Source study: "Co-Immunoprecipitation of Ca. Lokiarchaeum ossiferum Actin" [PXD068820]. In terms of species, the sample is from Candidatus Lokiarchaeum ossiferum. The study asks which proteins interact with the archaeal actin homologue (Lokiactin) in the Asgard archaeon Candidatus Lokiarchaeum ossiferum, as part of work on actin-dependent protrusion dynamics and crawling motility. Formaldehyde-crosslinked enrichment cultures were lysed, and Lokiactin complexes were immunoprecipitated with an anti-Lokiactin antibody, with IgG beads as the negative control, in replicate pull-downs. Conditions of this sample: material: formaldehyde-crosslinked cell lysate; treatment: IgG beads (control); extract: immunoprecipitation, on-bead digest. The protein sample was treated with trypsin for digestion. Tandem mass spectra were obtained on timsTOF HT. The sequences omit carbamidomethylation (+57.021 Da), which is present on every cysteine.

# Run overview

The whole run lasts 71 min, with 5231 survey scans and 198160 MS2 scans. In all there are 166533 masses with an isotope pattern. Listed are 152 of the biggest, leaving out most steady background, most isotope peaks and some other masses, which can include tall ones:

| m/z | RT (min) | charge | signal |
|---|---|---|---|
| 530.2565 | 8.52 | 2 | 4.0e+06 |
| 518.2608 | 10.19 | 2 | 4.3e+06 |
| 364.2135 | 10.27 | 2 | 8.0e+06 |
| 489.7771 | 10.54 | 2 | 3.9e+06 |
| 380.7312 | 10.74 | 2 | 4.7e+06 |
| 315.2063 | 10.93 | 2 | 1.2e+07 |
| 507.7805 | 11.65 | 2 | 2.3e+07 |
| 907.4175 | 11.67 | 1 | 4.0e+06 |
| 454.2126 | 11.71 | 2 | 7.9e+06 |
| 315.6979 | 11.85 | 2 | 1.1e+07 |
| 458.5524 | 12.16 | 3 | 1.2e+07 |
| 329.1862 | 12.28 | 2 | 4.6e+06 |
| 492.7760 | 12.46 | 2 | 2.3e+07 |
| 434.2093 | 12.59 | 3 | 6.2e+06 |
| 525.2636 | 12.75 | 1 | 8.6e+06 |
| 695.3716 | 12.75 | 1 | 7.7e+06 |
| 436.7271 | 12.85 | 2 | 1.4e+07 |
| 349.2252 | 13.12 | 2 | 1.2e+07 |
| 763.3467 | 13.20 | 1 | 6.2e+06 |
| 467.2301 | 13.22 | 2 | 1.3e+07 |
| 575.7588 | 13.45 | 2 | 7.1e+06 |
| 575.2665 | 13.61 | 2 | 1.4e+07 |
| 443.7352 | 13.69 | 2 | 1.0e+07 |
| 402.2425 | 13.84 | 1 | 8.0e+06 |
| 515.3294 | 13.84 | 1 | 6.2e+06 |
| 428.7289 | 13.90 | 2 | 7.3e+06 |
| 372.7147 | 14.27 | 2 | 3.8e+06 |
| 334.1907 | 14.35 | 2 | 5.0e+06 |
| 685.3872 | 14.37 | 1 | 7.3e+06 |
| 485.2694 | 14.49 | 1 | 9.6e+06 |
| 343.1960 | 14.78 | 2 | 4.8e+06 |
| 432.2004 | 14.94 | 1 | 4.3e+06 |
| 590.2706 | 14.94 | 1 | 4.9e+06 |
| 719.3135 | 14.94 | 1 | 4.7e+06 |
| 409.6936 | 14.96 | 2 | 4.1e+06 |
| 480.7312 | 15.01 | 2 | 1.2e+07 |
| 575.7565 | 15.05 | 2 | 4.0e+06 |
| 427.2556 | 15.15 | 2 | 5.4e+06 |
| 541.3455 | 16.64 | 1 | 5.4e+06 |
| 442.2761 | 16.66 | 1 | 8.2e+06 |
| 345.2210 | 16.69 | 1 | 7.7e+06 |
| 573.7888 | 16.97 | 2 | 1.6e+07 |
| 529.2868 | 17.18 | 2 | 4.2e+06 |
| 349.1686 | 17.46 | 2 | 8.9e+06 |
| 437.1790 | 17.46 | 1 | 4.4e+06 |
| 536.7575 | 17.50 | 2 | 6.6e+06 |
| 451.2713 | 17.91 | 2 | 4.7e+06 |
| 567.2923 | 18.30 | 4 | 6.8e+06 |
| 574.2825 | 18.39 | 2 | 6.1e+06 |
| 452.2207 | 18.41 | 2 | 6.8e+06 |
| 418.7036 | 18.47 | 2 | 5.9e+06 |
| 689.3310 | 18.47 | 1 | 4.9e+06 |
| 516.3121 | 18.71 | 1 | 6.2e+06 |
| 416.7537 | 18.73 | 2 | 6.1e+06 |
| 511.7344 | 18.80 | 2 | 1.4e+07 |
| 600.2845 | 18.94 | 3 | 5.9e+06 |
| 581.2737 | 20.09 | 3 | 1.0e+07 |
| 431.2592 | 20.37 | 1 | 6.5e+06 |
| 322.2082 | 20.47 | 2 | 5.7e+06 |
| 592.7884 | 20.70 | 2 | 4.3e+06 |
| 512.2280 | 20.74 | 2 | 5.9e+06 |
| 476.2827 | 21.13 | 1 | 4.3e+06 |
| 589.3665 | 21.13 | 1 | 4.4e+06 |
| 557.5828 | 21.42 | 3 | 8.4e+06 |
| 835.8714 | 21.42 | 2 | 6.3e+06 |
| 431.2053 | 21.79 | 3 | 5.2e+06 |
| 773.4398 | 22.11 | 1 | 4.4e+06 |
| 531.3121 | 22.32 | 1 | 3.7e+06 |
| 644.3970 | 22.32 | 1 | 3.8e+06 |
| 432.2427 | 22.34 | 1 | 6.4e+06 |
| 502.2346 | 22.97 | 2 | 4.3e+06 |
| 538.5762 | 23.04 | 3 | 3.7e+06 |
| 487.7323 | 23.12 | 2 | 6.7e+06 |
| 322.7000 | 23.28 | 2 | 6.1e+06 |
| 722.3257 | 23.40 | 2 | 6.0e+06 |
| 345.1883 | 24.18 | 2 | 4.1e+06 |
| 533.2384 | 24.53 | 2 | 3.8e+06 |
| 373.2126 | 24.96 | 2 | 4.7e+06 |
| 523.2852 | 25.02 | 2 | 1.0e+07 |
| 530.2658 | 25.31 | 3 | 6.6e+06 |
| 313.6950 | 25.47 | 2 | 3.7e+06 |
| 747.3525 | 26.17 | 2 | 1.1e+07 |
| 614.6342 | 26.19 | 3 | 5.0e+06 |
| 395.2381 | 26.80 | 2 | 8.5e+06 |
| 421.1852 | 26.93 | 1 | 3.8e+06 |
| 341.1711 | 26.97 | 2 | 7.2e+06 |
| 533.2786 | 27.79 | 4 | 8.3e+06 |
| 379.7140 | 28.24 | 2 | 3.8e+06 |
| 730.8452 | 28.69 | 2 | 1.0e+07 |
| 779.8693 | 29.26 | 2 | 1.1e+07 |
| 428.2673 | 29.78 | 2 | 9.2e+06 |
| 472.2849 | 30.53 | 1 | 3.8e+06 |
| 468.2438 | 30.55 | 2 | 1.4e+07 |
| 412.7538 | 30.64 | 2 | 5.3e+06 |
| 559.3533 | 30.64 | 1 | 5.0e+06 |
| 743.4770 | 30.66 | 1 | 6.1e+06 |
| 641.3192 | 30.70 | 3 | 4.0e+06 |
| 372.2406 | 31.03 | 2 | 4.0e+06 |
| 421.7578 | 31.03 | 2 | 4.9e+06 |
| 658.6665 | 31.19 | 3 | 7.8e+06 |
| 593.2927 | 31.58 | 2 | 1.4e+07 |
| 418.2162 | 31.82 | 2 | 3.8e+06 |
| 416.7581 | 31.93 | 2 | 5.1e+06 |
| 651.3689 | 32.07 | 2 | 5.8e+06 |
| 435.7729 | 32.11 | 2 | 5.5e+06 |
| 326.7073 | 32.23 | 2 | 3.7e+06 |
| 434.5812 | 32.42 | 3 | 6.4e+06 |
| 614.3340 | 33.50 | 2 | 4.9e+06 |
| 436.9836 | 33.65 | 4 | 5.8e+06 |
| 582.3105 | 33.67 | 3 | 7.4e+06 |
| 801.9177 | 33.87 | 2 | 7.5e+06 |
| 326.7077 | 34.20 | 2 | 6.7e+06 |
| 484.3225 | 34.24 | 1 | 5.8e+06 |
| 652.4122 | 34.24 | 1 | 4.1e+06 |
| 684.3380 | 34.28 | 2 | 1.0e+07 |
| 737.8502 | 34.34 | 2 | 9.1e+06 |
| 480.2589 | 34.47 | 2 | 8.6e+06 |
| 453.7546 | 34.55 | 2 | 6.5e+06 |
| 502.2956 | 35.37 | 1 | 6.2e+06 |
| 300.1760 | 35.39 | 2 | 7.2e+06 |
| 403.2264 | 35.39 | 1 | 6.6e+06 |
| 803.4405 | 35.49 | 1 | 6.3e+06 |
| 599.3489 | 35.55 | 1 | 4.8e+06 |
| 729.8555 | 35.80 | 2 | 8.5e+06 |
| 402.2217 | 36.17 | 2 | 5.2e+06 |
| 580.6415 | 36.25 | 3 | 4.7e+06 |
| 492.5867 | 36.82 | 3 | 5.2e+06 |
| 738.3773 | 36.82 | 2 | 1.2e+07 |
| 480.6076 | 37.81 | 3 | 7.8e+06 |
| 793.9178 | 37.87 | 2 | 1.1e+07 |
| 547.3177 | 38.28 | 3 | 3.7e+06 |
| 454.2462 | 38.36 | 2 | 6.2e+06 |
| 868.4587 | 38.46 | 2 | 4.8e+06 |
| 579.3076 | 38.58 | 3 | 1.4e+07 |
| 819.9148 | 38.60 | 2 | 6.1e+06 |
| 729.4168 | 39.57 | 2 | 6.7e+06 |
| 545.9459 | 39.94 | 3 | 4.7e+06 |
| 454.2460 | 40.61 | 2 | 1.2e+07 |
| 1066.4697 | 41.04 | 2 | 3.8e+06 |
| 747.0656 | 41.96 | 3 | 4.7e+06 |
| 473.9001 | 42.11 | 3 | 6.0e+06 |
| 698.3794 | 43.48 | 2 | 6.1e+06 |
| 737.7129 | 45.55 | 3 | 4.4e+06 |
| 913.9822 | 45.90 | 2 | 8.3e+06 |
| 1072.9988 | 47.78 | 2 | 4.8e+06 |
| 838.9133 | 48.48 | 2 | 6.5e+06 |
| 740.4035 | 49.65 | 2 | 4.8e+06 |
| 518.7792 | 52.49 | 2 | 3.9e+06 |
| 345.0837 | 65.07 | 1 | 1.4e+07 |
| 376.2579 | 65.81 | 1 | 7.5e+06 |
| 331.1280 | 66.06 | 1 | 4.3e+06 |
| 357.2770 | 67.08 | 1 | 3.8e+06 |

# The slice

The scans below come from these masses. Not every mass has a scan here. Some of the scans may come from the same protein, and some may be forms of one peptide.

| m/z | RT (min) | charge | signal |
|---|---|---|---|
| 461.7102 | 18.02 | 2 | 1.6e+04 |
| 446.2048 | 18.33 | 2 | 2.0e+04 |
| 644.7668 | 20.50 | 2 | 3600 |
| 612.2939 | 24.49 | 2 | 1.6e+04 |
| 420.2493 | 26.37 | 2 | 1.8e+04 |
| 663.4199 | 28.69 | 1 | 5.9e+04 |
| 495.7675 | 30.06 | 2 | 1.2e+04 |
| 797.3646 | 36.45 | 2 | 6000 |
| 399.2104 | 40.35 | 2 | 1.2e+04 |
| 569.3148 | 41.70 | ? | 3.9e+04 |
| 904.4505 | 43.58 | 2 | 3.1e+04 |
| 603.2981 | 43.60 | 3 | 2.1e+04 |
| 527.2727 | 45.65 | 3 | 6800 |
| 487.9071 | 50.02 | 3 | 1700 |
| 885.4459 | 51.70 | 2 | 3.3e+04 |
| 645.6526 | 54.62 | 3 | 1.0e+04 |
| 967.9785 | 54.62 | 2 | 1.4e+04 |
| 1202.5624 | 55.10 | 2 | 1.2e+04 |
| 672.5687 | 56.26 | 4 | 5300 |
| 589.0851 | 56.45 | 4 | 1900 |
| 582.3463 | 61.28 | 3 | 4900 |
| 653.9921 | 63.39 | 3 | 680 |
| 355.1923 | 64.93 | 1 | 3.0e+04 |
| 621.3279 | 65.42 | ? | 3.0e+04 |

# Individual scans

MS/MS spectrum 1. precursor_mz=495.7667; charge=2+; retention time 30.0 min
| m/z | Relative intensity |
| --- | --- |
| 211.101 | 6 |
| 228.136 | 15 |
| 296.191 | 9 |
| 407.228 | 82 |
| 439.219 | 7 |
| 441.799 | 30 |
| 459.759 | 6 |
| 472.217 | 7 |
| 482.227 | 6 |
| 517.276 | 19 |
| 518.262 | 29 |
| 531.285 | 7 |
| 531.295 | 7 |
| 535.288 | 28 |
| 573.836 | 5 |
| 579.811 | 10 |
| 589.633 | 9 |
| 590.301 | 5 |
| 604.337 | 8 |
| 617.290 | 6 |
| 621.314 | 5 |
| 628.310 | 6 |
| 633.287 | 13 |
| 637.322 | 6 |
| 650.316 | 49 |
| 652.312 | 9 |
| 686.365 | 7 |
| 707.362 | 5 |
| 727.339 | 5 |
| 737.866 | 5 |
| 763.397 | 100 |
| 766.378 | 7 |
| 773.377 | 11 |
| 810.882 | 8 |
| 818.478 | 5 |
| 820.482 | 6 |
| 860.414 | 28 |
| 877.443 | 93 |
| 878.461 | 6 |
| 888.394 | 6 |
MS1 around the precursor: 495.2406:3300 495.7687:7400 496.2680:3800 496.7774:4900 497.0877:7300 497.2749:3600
Rank 1: LNIDQPYK (confidence 0.99)
Peak identities: 228.136 b2 | 407.228 y3 | 439.219 y7++ | 517.276 y4-H2O | 518.262 y4-NH3 | 535.288 y4 | 633.287 y5-NH3 | 650.316 y5 | 763.397 y6 | 860.414 y7-NH3 | 877.443 y7

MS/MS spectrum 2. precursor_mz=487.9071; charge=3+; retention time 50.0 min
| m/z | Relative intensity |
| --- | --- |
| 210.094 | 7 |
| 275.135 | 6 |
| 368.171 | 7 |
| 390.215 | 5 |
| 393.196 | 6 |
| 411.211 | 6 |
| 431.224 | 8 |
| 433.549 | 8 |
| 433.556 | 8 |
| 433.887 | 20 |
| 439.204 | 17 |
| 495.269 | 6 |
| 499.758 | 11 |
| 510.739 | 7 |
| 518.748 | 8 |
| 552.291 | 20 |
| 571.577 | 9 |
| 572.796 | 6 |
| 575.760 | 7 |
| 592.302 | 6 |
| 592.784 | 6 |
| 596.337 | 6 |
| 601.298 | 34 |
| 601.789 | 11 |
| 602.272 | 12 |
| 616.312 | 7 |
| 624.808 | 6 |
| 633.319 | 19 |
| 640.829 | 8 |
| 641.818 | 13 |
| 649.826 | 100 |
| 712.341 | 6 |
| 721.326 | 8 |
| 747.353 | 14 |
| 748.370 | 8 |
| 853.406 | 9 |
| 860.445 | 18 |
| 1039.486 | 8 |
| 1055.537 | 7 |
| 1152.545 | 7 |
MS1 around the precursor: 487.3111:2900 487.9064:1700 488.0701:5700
Rank 1: YPGFHINWWNK (confidence 0.99)
Peak identities: 433.556 y10+++ | 552.291 int. PGFHI | 572.796 y8++ | 592.784 y9-NH3++ | 601.298 y9++ | 602.272 b5 | 633.319 y4 | 649.826 y10++ | 747.353 y5 | 860.445 y6

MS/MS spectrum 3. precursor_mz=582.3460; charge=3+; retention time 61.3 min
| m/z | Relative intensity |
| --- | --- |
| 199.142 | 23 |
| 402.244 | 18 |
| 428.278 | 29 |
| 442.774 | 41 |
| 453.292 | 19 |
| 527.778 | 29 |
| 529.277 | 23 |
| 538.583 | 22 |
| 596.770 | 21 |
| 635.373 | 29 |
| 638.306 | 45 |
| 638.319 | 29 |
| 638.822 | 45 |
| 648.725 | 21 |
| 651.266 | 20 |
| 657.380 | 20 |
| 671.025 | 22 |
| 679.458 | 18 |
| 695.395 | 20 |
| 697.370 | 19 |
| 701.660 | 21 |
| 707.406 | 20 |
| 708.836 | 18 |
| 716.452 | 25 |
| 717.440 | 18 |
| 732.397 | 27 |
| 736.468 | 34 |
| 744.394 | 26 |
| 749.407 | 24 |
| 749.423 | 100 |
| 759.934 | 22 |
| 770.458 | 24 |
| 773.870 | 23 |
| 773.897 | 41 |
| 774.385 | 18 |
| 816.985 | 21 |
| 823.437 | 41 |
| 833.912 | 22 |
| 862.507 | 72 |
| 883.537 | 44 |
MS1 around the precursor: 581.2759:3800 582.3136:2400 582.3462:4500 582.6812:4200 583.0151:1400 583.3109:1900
Rank 1: ILKPGGIGFINFIDIK (confidence 0.90)
Peak identities: 529.277 int. PGGIGF | 635.373 y5 | 732.397 y6-NH3 | 736.468 b8 | 749.423 y6 | 759.934 y14++ | 862.507 y7 | 883.537 b9

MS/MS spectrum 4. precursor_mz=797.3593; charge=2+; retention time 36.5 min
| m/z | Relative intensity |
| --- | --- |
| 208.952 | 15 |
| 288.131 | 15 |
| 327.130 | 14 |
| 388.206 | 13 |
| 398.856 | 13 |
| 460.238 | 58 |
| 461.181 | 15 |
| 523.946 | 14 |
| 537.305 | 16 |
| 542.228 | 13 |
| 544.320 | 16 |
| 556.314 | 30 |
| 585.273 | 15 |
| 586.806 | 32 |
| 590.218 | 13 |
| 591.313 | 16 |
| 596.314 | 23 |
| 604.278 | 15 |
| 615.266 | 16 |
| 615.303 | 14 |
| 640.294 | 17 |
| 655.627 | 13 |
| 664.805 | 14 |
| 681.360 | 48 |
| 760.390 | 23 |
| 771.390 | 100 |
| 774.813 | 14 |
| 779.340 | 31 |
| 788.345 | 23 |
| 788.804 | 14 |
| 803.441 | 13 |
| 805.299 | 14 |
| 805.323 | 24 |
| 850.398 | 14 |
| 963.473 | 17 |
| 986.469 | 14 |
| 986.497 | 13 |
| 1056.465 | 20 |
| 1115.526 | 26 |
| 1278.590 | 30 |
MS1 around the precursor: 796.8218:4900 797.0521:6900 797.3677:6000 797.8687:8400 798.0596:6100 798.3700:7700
Rank 1: EWYENTPDVPTDK (confidence 0.90)
Peak identities: 288.131 a2 | 460.238 y4 | 461.181 b3-H2O | 771.390 y7 | 788.345 parent-H2O++ | 805.323 b6-H2O | 1115.526 y10 | 1278.590 y11

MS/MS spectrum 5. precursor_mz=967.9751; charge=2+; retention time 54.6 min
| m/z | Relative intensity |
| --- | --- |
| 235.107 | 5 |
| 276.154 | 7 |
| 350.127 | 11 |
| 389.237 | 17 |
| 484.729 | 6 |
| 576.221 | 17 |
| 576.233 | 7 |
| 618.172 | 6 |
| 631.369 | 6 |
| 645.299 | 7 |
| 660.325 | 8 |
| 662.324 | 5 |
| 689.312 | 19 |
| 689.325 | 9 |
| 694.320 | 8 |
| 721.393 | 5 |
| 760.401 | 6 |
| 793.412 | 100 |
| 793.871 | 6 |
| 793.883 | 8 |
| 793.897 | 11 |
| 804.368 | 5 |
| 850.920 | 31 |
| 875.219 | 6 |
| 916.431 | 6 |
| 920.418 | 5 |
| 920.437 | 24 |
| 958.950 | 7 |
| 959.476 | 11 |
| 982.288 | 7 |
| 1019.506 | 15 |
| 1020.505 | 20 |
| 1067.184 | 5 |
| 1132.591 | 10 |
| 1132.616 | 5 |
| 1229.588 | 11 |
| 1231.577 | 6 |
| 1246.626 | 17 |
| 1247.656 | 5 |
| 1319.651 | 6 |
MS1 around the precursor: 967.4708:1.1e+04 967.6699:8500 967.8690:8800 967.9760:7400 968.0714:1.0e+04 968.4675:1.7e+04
Rank 1: AYDPEINLVCEELIEK (confidence 0.99)
Peak identities: 235.107 b2 | 276.154 y2 | 389.237 y3 | 576.233 b5 | 631.369 y5 | 689.312 b6 | 760.401 y6 | 793.412 y13++ | 850.920 y14++ | 916.431 b8 | 920.437 y7 | 959.476 parent-NH3++ | 1019.506 y8 | 1132.591 y9 | 1229.588 y10-NH3 | 1246.626 y10

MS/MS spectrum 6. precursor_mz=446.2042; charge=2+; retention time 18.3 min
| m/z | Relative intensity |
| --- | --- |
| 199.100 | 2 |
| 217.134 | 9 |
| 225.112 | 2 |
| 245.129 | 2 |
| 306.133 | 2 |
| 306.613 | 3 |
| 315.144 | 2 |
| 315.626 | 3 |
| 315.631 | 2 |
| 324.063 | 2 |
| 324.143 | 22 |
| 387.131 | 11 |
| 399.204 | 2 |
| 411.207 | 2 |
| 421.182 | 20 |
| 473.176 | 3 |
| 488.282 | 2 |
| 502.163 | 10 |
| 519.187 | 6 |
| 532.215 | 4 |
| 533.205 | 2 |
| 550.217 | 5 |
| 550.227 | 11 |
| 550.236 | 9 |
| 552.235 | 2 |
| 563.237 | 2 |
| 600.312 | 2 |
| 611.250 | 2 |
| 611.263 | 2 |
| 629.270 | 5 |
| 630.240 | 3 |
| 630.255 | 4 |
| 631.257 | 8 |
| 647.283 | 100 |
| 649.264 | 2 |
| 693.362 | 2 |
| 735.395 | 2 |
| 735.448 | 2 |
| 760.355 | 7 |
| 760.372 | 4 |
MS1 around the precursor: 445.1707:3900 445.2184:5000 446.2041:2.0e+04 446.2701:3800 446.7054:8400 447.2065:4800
Rank 1: MLPECNK (confidence 0.99)
Peak identities: 217.134 a2 | 245.129 b2 | 315.144 y5-H2O++ | 315.631 y5-NH3++ | 324.143 y5++ | 387.131 int. PEC | 421.182 y3 | 532.215 y4-H2O | 533.205 y4-NH3 | 550.227 y4 | 629.270 y5-H2O | 630.255 y5-NH3 | 631.257 b5 | 647.283 y5 | 760.372 y6

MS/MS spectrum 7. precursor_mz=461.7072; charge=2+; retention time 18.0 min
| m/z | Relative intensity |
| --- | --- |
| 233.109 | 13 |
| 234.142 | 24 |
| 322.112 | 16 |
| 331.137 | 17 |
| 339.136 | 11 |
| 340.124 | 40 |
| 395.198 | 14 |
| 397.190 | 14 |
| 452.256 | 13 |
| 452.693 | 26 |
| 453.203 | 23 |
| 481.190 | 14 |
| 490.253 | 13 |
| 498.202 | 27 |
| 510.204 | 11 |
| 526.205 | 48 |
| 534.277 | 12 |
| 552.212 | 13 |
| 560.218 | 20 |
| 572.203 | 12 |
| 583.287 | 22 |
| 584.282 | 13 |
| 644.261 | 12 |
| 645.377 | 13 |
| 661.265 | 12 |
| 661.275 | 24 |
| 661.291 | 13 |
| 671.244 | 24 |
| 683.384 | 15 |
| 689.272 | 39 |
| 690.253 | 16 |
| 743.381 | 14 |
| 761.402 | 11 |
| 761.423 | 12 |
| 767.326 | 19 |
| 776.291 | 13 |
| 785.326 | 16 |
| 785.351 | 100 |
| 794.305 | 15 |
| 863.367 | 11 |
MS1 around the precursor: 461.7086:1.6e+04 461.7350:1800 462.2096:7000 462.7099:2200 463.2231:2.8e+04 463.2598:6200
Rank 1: HSDWYSK (confidence 0.95)
Peak identities: 234.142 y2 | 322.112 b3-H2O | 340.124 b3 | 452.693 parent-H2O++ | 526.205 b4 | 552.212 int. SDWY | 583.287 y4 | 661.275 a5 | 689.272 b5 | 767.326 y6-H2O | 776.291 b6 | 785.351 y6

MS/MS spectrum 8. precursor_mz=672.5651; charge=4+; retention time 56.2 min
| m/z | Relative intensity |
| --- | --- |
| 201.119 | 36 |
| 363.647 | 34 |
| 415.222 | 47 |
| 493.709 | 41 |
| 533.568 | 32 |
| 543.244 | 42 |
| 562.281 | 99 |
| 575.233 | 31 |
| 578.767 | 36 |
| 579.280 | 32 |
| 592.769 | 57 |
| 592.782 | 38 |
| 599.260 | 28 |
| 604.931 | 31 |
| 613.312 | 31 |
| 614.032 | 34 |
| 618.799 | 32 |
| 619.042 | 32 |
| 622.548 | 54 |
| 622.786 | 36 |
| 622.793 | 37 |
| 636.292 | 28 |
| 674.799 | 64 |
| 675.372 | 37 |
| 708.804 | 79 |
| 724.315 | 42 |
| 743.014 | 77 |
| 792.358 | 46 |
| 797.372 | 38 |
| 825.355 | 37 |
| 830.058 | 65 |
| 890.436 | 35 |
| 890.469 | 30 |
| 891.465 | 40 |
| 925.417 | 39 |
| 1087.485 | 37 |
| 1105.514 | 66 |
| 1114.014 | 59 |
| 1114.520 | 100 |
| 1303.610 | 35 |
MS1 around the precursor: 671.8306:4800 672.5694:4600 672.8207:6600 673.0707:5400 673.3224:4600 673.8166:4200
Rank 1: SIPYPDNHFDVVYSYNTIFHMK (confidence 0.90)
Peak identities: 201.119 b2 | 562.281 y4 | 675.372 y5 | 743.014 y18+++ | 797.372 y19+++ | 890.469 y7 | 1105.514 y18-NH3++ | 1114.014 y18++ | 1114.520 y18++ M+1 | 1303.610 y10

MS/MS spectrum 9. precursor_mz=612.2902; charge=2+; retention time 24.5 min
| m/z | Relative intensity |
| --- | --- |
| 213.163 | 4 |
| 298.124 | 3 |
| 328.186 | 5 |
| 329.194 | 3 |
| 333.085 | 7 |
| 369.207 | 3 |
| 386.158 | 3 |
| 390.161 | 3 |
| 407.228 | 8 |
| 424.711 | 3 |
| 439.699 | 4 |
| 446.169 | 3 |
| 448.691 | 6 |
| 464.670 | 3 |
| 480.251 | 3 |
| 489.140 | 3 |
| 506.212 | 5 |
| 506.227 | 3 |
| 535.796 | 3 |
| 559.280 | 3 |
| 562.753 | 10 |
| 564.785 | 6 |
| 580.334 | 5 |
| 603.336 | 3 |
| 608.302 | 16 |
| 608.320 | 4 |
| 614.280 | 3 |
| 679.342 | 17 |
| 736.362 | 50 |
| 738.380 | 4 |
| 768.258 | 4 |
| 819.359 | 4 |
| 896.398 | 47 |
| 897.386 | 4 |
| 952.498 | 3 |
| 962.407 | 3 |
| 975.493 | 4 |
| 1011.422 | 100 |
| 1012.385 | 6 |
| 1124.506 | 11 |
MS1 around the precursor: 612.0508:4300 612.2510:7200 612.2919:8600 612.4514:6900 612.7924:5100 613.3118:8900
Rank 1: VLDCGAGGSYPK (confidence 0.99)
Peak identities: 213.163 b2 | 328.186 b3 | 333.085 int. DCG | 407.228 y3 | 439.699 y9-H2O++ | 446.169 int. LDCG | 448.691 y9++ | 506.212 y10++ | 562.753 y11++ | 608.302 y6 | 679.342 y7 | 736.362 y8 | 896.398 y9 | 962.407 b10-H2O | 1011.422 y10 | 1124.506 y11

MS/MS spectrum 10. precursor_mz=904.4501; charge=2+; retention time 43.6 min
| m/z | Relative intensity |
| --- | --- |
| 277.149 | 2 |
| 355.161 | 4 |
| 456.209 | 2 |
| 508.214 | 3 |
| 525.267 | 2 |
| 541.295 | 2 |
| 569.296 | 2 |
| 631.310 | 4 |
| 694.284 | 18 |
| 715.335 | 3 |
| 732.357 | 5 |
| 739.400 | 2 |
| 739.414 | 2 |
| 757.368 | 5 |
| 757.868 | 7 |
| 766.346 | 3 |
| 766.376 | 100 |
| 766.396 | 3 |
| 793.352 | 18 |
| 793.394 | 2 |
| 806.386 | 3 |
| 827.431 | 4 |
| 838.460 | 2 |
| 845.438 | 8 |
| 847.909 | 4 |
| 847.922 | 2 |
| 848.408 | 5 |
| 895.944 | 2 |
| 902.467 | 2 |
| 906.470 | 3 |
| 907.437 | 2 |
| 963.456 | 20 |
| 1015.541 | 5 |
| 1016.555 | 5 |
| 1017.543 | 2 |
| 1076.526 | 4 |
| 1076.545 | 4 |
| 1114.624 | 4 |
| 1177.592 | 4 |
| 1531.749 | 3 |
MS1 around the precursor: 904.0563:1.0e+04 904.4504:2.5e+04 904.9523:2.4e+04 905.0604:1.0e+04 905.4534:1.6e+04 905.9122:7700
Rank 1: LYPEQTLGIVGESGCGK (confidence 0.99)
Peak identities: 355.161 int. PEQ | 456.209 int. PEQT | 508.214 y5 | 569.296 int. PEQTL | 631.310 b5 | 694.284 y7 | 715.335 b6-NH3 | 732.357 b6 | 757.368 y15-H2O++ | 757.868 y15-NH3++ | 766.376 y15++ | 793.352 y8 | 827.431 b7-H2O | 845.438 b7 | 847.909 y16++ | 848.408 y16++ M+1 | 895.944 parent-NH3++ | 902.467 b8 | 963.456 y10 | 1015.541 b9 | 1076.545 y11 | 1114.624 b10 | 1177.592 y12 | 1531.749 y15

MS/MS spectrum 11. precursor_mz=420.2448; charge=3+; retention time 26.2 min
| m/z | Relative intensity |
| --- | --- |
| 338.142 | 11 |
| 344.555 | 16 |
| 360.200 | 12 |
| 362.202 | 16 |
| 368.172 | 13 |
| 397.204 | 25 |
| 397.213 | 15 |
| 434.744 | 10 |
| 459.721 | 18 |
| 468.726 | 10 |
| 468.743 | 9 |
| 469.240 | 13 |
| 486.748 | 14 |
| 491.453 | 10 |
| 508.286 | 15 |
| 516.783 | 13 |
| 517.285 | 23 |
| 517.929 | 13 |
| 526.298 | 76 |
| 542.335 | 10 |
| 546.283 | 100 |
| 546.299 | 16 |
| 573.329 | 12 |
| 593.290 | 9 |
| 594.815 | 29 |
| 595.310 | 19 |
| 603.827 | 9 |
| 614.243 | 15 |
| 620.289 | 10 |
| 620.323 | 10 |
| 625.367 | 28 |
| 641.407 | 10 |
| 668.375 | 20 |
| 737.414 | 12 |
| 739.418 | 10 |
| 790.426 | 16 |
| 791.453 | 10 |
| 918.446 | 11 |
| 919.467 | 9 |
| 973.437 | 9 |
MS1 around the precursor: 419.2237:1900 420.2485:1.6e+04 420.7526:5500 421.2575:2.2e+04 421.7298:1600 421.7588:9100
Rank 1: ILLEAHNAHLK (confidence 0.90)
Peak identities: 360.200 y6++ | 516.783 y9++ | 573.329 y10++ | 790.426 y7 | 791.453 b7 | 919.467 y8

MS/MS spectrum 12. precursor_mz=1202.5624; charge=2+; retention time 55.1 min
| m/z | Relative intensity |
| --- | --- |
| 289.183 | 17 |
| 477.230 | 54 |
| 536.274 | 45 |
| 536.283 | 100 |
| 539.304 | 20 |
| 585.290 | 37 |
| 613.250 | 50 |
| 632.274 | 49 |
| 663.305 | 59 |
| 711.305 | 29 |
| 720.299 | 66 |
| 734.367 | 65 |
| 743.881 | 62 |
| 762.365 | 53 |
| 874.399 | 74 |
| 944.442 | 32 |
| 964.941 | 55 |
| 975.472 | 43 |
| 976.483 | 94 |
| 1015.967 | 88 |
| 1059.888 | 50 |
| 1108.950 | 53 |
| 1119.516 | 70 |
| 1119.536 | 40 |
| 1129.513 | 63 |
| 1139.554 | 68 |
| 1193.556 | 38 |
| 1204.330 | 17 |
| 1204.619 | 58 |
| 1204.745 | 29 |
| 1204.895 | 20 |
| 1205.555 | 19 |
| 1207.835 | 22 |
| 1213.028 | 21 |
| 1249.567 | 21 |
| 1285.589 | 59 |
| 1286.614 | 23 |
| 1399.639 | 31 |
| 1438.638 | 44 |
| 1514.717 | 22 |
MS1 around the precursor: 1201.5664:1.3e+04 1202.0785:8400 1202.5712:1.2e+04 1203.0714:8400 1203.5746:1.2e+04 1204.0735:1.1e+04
Rank 1: FVETGDIEDIFYNTSHPYTR (confidence 0.90)
Peak identities: 477.230 b4 | 536.283 y4 | 734.367 a7 | 762.365 b7 | 975.472 y8 | 1119.516 b10 | 1193.556 parent-H2O++ | 1285.589 y10

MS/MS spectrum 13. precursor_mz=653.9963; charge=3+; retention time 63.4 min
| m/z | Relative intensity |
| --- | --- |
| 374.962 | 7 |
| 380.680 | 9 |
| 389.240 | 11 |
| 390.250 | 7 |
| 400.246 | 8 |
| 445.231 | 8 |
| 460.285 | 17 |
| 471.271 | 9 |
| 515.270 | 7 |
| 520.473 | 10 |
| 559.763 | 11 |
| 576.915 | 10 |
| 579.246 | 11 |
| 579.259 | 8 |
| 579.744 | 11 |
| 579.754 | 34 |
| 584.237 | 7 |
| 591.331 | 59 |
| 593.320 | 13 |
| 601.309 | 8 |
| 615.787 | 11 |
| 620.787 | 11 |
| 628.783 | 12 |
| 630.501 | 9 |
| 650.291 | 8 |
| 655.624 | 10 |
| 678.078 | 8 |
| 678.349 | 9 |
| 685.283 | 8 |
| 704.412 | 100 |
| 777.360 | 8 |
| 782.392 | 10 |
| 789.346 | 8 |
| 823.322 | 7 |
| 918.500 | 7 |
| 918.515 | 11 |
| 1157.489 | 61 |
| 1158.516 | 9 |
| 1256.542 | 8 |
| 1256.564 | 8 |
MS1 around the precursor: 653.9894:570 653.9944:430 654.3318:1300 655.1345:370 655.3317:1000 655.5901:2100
Rank 1: VYVHPDAMEDVLMAITR (confidence 0.90)
Peak identities: 460.285 y4 | 515.270 y9-H2O++ | 579.246 b10++ | 579.744 b10++ M+1 | 591.331 y5 | 628.783 b11++ | 704.412 y6 | 777.360 b14-H2O++ | 782.392 b7 | 918.500 y8 | 1157.489 b10 | 1256.564 b11

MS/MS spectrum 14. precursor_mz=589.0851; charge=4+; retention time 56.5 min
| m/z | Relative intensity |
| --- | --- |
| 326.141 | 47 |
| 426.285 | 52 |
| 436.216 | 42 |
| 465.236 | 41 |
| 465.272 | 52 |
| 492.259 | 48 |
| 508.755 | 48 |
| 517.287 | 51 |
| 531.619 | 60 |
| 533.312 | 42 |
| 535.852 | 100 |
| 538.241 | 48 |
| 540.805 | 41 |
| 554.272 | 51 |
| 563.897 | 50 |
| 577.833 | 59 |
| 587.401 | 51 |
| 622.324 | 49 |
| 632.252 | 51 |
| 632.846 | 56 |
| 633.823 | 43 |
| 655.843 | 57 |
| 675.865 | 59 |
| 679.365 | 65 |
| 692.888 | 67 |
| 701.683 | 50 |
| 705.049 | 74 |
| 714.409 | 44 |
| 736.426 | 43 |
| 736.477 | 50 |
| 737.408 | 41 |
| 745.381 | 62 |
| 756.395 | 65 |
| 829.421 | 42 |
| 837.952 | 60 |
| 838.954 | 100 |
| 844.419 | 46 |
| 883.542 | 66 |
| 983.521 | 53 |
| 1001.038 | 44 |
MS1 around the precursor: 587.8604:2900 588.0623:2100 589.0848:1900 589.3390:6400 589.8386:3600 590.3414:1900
Rank 1: ILKPGGIGFINFIDIKDDIHK (confidence 0.90)
Peak identities: 492.259 y8++ | 679.365 y11++ | 736.426 b20+++ | 736.477 b8 | 737.408 y6-H2O | 837.952 y14++ | 883.542 b9 | 983.521 y8

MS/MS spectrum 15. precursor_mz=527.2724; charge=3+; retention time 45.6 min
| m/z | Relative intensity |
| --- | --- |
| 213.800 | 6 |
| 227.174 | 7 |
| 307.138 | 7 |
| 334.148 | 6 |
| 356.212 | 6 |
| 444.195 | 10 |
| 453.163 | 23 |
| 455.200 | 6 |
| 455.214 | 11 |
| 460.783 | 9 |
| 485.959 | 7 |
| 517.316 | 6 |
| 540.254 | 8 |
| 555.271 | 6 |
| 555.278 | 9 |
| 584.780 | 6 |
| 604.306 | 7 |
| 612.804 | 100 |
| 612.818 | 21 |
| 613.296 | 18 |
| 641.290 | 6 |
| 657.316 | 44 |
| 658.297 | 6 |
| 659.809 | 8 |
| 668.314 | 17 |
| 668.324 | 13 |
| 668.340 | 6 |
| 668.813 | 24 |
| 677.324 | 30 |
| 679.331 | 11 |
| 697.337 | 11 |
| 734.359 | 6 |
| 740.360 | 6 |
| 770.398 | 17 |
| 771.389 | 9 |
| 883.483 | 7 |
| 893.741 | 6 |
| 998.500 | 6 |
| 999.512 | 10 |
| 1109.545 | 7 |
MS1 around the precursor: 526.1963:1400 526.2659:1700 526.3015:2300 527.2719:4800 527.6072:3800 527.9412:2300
Rank 1: LLEPEDLINVHCK (confidence 0.99)
Peak identities: 227.174 b2 | 307.138 y2 | 356.212 b3 | 444.195 y3 | 455.214 int. PEDL | 555.271 y9-H2O++ | 612.804 y10++ | 657.316 y5 | 668.324 y11-H2O++ | 668.813 y11-NH3++ | 677.324 y11++ | 679.331 b6-H2O | 697.337 b6 | 770.398 y6 | 883.483 y7 | 998.500 y8 | 1109.545 y9-H2O

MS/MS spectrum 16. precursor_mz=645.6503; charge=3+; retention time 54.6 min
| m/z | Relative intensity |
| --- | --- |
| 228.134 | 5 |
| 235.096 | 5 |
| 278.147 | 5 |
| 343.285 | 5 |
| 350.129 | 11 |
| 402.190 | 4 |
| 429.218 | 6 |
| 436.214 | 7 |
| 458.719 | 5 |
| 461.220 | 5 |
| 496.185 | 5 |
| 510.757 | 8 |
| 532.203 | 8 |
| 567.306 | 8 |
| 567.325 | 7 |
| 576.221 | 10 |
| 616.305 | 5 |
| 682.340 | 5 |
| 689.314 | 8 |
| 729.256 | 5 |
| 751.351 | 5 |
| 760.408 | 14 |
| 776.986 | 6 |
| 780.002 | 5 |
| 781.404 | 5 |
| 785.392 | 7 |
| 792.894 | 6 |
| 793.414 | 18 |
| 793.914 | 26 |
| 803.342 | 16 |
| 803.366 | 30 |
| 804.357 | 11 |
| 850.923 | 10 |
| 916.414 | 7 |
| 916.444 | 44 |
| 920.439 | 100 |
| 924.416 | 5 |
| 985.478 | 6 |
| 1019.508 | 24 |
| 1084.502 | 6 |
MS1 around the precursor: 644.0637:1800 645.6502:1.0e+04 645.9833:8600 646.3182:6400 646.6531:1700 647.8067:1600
Same neutral mass as scan 5, in a different charge state and at about the same time. The peaks in common include scan 5's b5, b6, b8, y6, y7, y8, y13++ and y14++.
Rank 1: AYDPEINLVCEELIEK (confidence 0.99)
Peak identities: 228.134 int. IN | 350.129 b3 | 532.203 int. CEEL | 576.221 b5 | 689.314 b6 | 760.408 y6 | 793.414 y13++ | 793.914 y13++ M+1 | 803.366 b7 | 850.923 y14++ | 916.444 b8 | 920.439 y7 | 1019.508 y8

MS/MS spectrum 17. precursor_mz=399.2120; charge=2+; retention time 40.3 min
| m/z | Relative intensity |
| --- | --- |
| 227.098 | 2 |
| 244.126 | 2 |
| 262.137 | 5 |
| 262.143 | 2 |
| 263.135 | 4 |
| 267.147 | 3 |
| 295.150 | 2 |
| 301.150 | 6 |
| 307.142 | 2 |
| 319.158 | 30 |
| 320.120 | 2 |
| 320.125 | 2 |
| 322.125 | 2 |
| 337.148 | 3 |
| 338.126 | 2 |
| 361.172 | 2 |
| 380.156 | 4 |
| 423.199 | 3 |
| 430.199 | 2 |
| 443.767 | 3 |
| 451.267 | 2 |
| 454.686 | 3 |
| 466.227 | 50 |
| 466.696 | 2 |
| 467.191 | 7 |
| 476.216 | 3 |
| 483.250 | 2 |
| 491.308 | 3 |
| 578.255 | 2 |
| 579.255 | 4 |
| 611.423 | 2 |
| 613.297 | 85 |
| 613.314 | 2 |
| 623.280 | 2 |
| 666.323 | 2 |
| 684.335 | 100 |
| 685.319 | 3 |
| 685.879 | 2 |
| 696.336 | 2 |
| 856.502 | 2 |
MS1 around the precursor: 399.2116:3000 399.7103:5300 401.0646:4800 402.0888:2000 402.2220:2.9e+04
Rank 1: LAFFGDK (confidence 0.99)
Peak identities: 244.126 y2-H2O | 262.137 y2 | 301.150 y3-H2O | 319.158 y3 | 320.120 int. FGD | 423.199 int. AFFG | 466.227 y4 | 467.191 int. FFGD | 613.297 y5 | 666.323 y6-H2O | 684.335 y6

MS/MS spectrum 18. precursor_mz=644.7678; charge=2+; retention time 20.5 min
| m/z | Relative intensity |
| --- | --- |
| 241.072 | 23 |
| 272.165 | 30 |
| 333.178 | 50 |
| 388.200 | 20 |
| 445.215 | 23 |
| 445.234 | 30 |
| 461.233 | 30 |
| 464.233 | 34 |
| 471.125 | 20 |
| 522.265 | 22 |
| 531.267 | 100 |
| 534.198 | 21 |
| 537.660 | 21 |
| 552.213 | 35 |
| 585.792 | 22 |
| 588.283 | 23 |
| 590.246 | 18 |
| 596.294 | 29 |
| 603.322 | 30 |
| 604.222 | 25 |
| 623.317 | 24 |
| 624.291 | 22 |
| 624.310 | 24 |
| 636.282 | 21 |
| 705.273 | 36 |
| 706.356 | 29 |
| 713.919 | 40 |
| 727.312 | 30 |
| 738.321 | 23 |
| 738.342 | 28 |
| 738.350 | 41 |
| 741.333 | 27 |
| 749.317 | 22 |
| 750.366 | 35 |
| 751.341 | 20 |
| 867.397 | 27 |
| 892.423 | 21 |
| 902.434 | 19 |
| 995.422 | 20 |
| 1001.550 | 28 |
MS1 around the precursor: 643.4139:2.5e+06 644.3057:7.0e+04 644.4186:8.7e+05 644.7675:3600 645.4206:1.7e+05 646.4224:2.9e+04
Rank 1: EEEYNYQDAK (confidence 0.90)
Peak identities: 333.178 y3 | 461.233 y4 | 624.291 y5 | 738.342 y6

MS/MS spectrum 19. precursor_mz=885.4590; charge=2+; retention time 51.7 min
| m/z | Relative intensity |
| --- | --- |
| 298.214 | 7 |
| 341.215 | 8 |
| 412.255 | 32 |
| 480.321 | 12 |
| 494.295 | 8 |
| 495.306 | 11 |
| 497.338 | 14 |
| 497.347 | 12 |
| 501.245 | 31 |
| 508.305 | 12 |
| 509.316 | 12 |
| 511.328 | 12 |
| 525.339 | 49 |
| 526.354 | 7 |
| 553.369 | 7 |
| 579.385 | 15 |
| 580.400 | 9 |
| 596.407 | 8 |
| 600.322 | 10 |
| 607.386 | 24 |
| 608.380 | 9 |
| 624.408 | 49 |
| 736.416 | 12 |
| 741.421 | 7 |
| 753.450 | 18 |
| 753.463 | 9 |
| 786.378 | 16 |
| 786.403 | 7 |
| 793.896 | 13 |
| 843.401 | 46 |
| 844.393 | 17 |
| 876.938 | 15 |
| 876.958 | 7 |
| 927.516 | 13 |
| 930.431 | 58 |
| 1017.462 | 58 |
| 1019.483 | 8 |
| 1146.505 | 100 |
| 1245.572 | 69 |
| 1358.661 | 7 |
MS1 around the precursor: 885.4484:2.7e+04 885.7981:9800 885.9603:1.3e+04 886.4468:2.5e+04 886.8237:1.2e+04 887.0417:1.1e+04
Rank 1: ALLNLVESSGGEVYYR (confidence 0.99)
Peak identities: 298.214 b3 | 412.255 b4 | 497.347 a5 | 501.245 y3 | 525.339 b5 | 607.386 b6-NH3 | 624.408 b6 | 753.450 b7 | 786.378 y6 | 843.401 y7 | 876.938 parent-NH3++ | 927.516 b9 | 930.431 y8 | 1017.462 y9 | 1146.505 y10 | 1245.572 y11 | 1358.661 y12

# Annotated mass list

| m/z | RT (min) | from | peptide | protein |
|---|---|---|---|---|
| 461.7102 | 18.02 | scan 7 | HSDWYSK | Methyltransferase type 11 domain-containing protein (A0ABY6HX13) |
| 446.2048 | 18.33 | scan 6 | MLPECNK | Glucose import ATP-binding protein GlcV (A0ABY6HNI6) |
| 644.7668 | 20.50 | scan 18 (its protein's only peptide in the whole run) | EEEYNYQDAK | DUF4130 domain-containing protein (A0ABY6HP52) (rests on one peptide) |
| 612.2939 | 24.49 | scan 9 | VLDCGAGGSYPK | Ubiquinone biosynthesis O-methyltransferase, mitochondrial (A0ABY6HS85) |
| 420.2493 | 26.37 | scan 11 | ILLEAHNAHLK | Bifunctional protein GlmU (A0ABY6HV18) |
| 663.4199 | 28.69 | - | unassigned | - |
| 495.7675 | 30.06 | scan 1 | LNIDQPYK | Ubiquinone biosynthesis O-methyltransferase, mitochondrial (A0ABY6HS85) |
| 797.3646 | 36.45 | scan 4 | EWYENTPDVPTDK | Bifunctional protein GlmU (A0ABY6HV18) |
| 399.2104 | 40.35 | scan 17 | LAFFGDK | Ubiquinone biosynthesis O-methyltransferase, mitochondrial (A0ABY6HS85) |
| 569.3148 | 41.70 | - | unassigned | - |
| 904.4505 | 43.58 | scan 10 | LYPEQTLGIVGESGCGK | Glucose import ATP-binding protein GlcV (A0ABY6HNI6) |
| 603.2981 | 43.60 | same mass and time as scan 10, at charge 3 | LYPEQTLGIVGESGCGK | Glucose import ATP-binding protein GlcV (A0ABY6HNI6) |
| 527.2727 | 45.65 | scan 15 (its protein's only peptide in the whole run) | LLEPEDLINVHCK | metG (rests on one peptide) |
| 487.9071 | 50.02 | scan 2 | YPGFHINWWNK | Methyltransferase type 11 domain-containing protein (A0ABY6HX13) |
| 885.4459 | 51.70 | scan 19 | ALLNLVESSGGEVYYR | Glucose import ATP-binding protein GlcV (A0ABY6HNI6) |
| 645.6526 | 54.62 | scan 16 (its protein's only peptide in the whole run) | AYDPEINLVCEELIEK | DUF211 domain-containing protein (A0ABY6HPU3) (rests on one peptide) |
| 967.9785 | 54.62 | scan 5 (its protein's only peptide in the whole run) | AYDPEINLVCEELIEK | DUF211 domain-containing protein (A0ABY6HPU3) (rests on one peptide) |
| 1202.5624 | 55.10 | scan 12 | FVETGDIEDIFYNTSHPYTR | Glucose import ATP-binding protein GlcV (A0ABY6HNI6) |
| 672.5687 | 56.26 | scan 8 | SIPYPDNHFDVVYSYNTIFHMK | Ubiquinone biosynthesis O-methyltransferase, mitochondrial (A0ABY6HS85) |
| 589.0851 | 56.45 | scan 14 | ILKPGGIGFINFIDIKDDIHK | Ubiquinone biosynthesis O-methyltransferase, mitochondrial (A0ABY6HS85) |
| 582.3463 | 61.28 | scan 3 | ILKPGGIGFINFIDIK | Ubiquinone biosynthesis O-methyltransferase, mitochondrial (A0ABY6HS85) |
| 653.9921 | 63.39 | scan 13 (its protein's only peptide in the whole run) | VYVHPDAMEDVLMAITR | rpl19e (rests on one peptide) |
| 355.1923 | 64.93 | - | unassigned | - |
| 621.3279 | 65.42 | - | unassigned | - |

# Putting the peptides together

- Scans 1, 3, 8, 9, 14 and 17: 6 peptides of Ubiquinone biosynthesis O-methyltransferase, mitochondrial (NEF87_001614, A0ABY6HS85). These scans cover residues 26-44, 81-102, 116-136 and 185-192 of its 204 residues.
- Scans 2 and 7: 2 peptides of Methyltransferase type 11 domain-containing protein (NEF87_004355, A0ABY6HX13). These scans cover residues 65-71 and 235-245 of its 294 residues.
- Scans 4 and 11: 2 peptides of Bifunctional protein GlmU (NEF87_003478, A0ABY6HV18). These scans cover residues 105-117 and 271-281 of its 372 residues.
- Scans 6, 10, 12 and 19: 4 peptides of Glucose import ATP-binding protein GlcV (NEF87_000727, A0ABY6HNI6). These scans cover residues 53-69, 75-90, 248-267 and 311-317 of its 340 residues.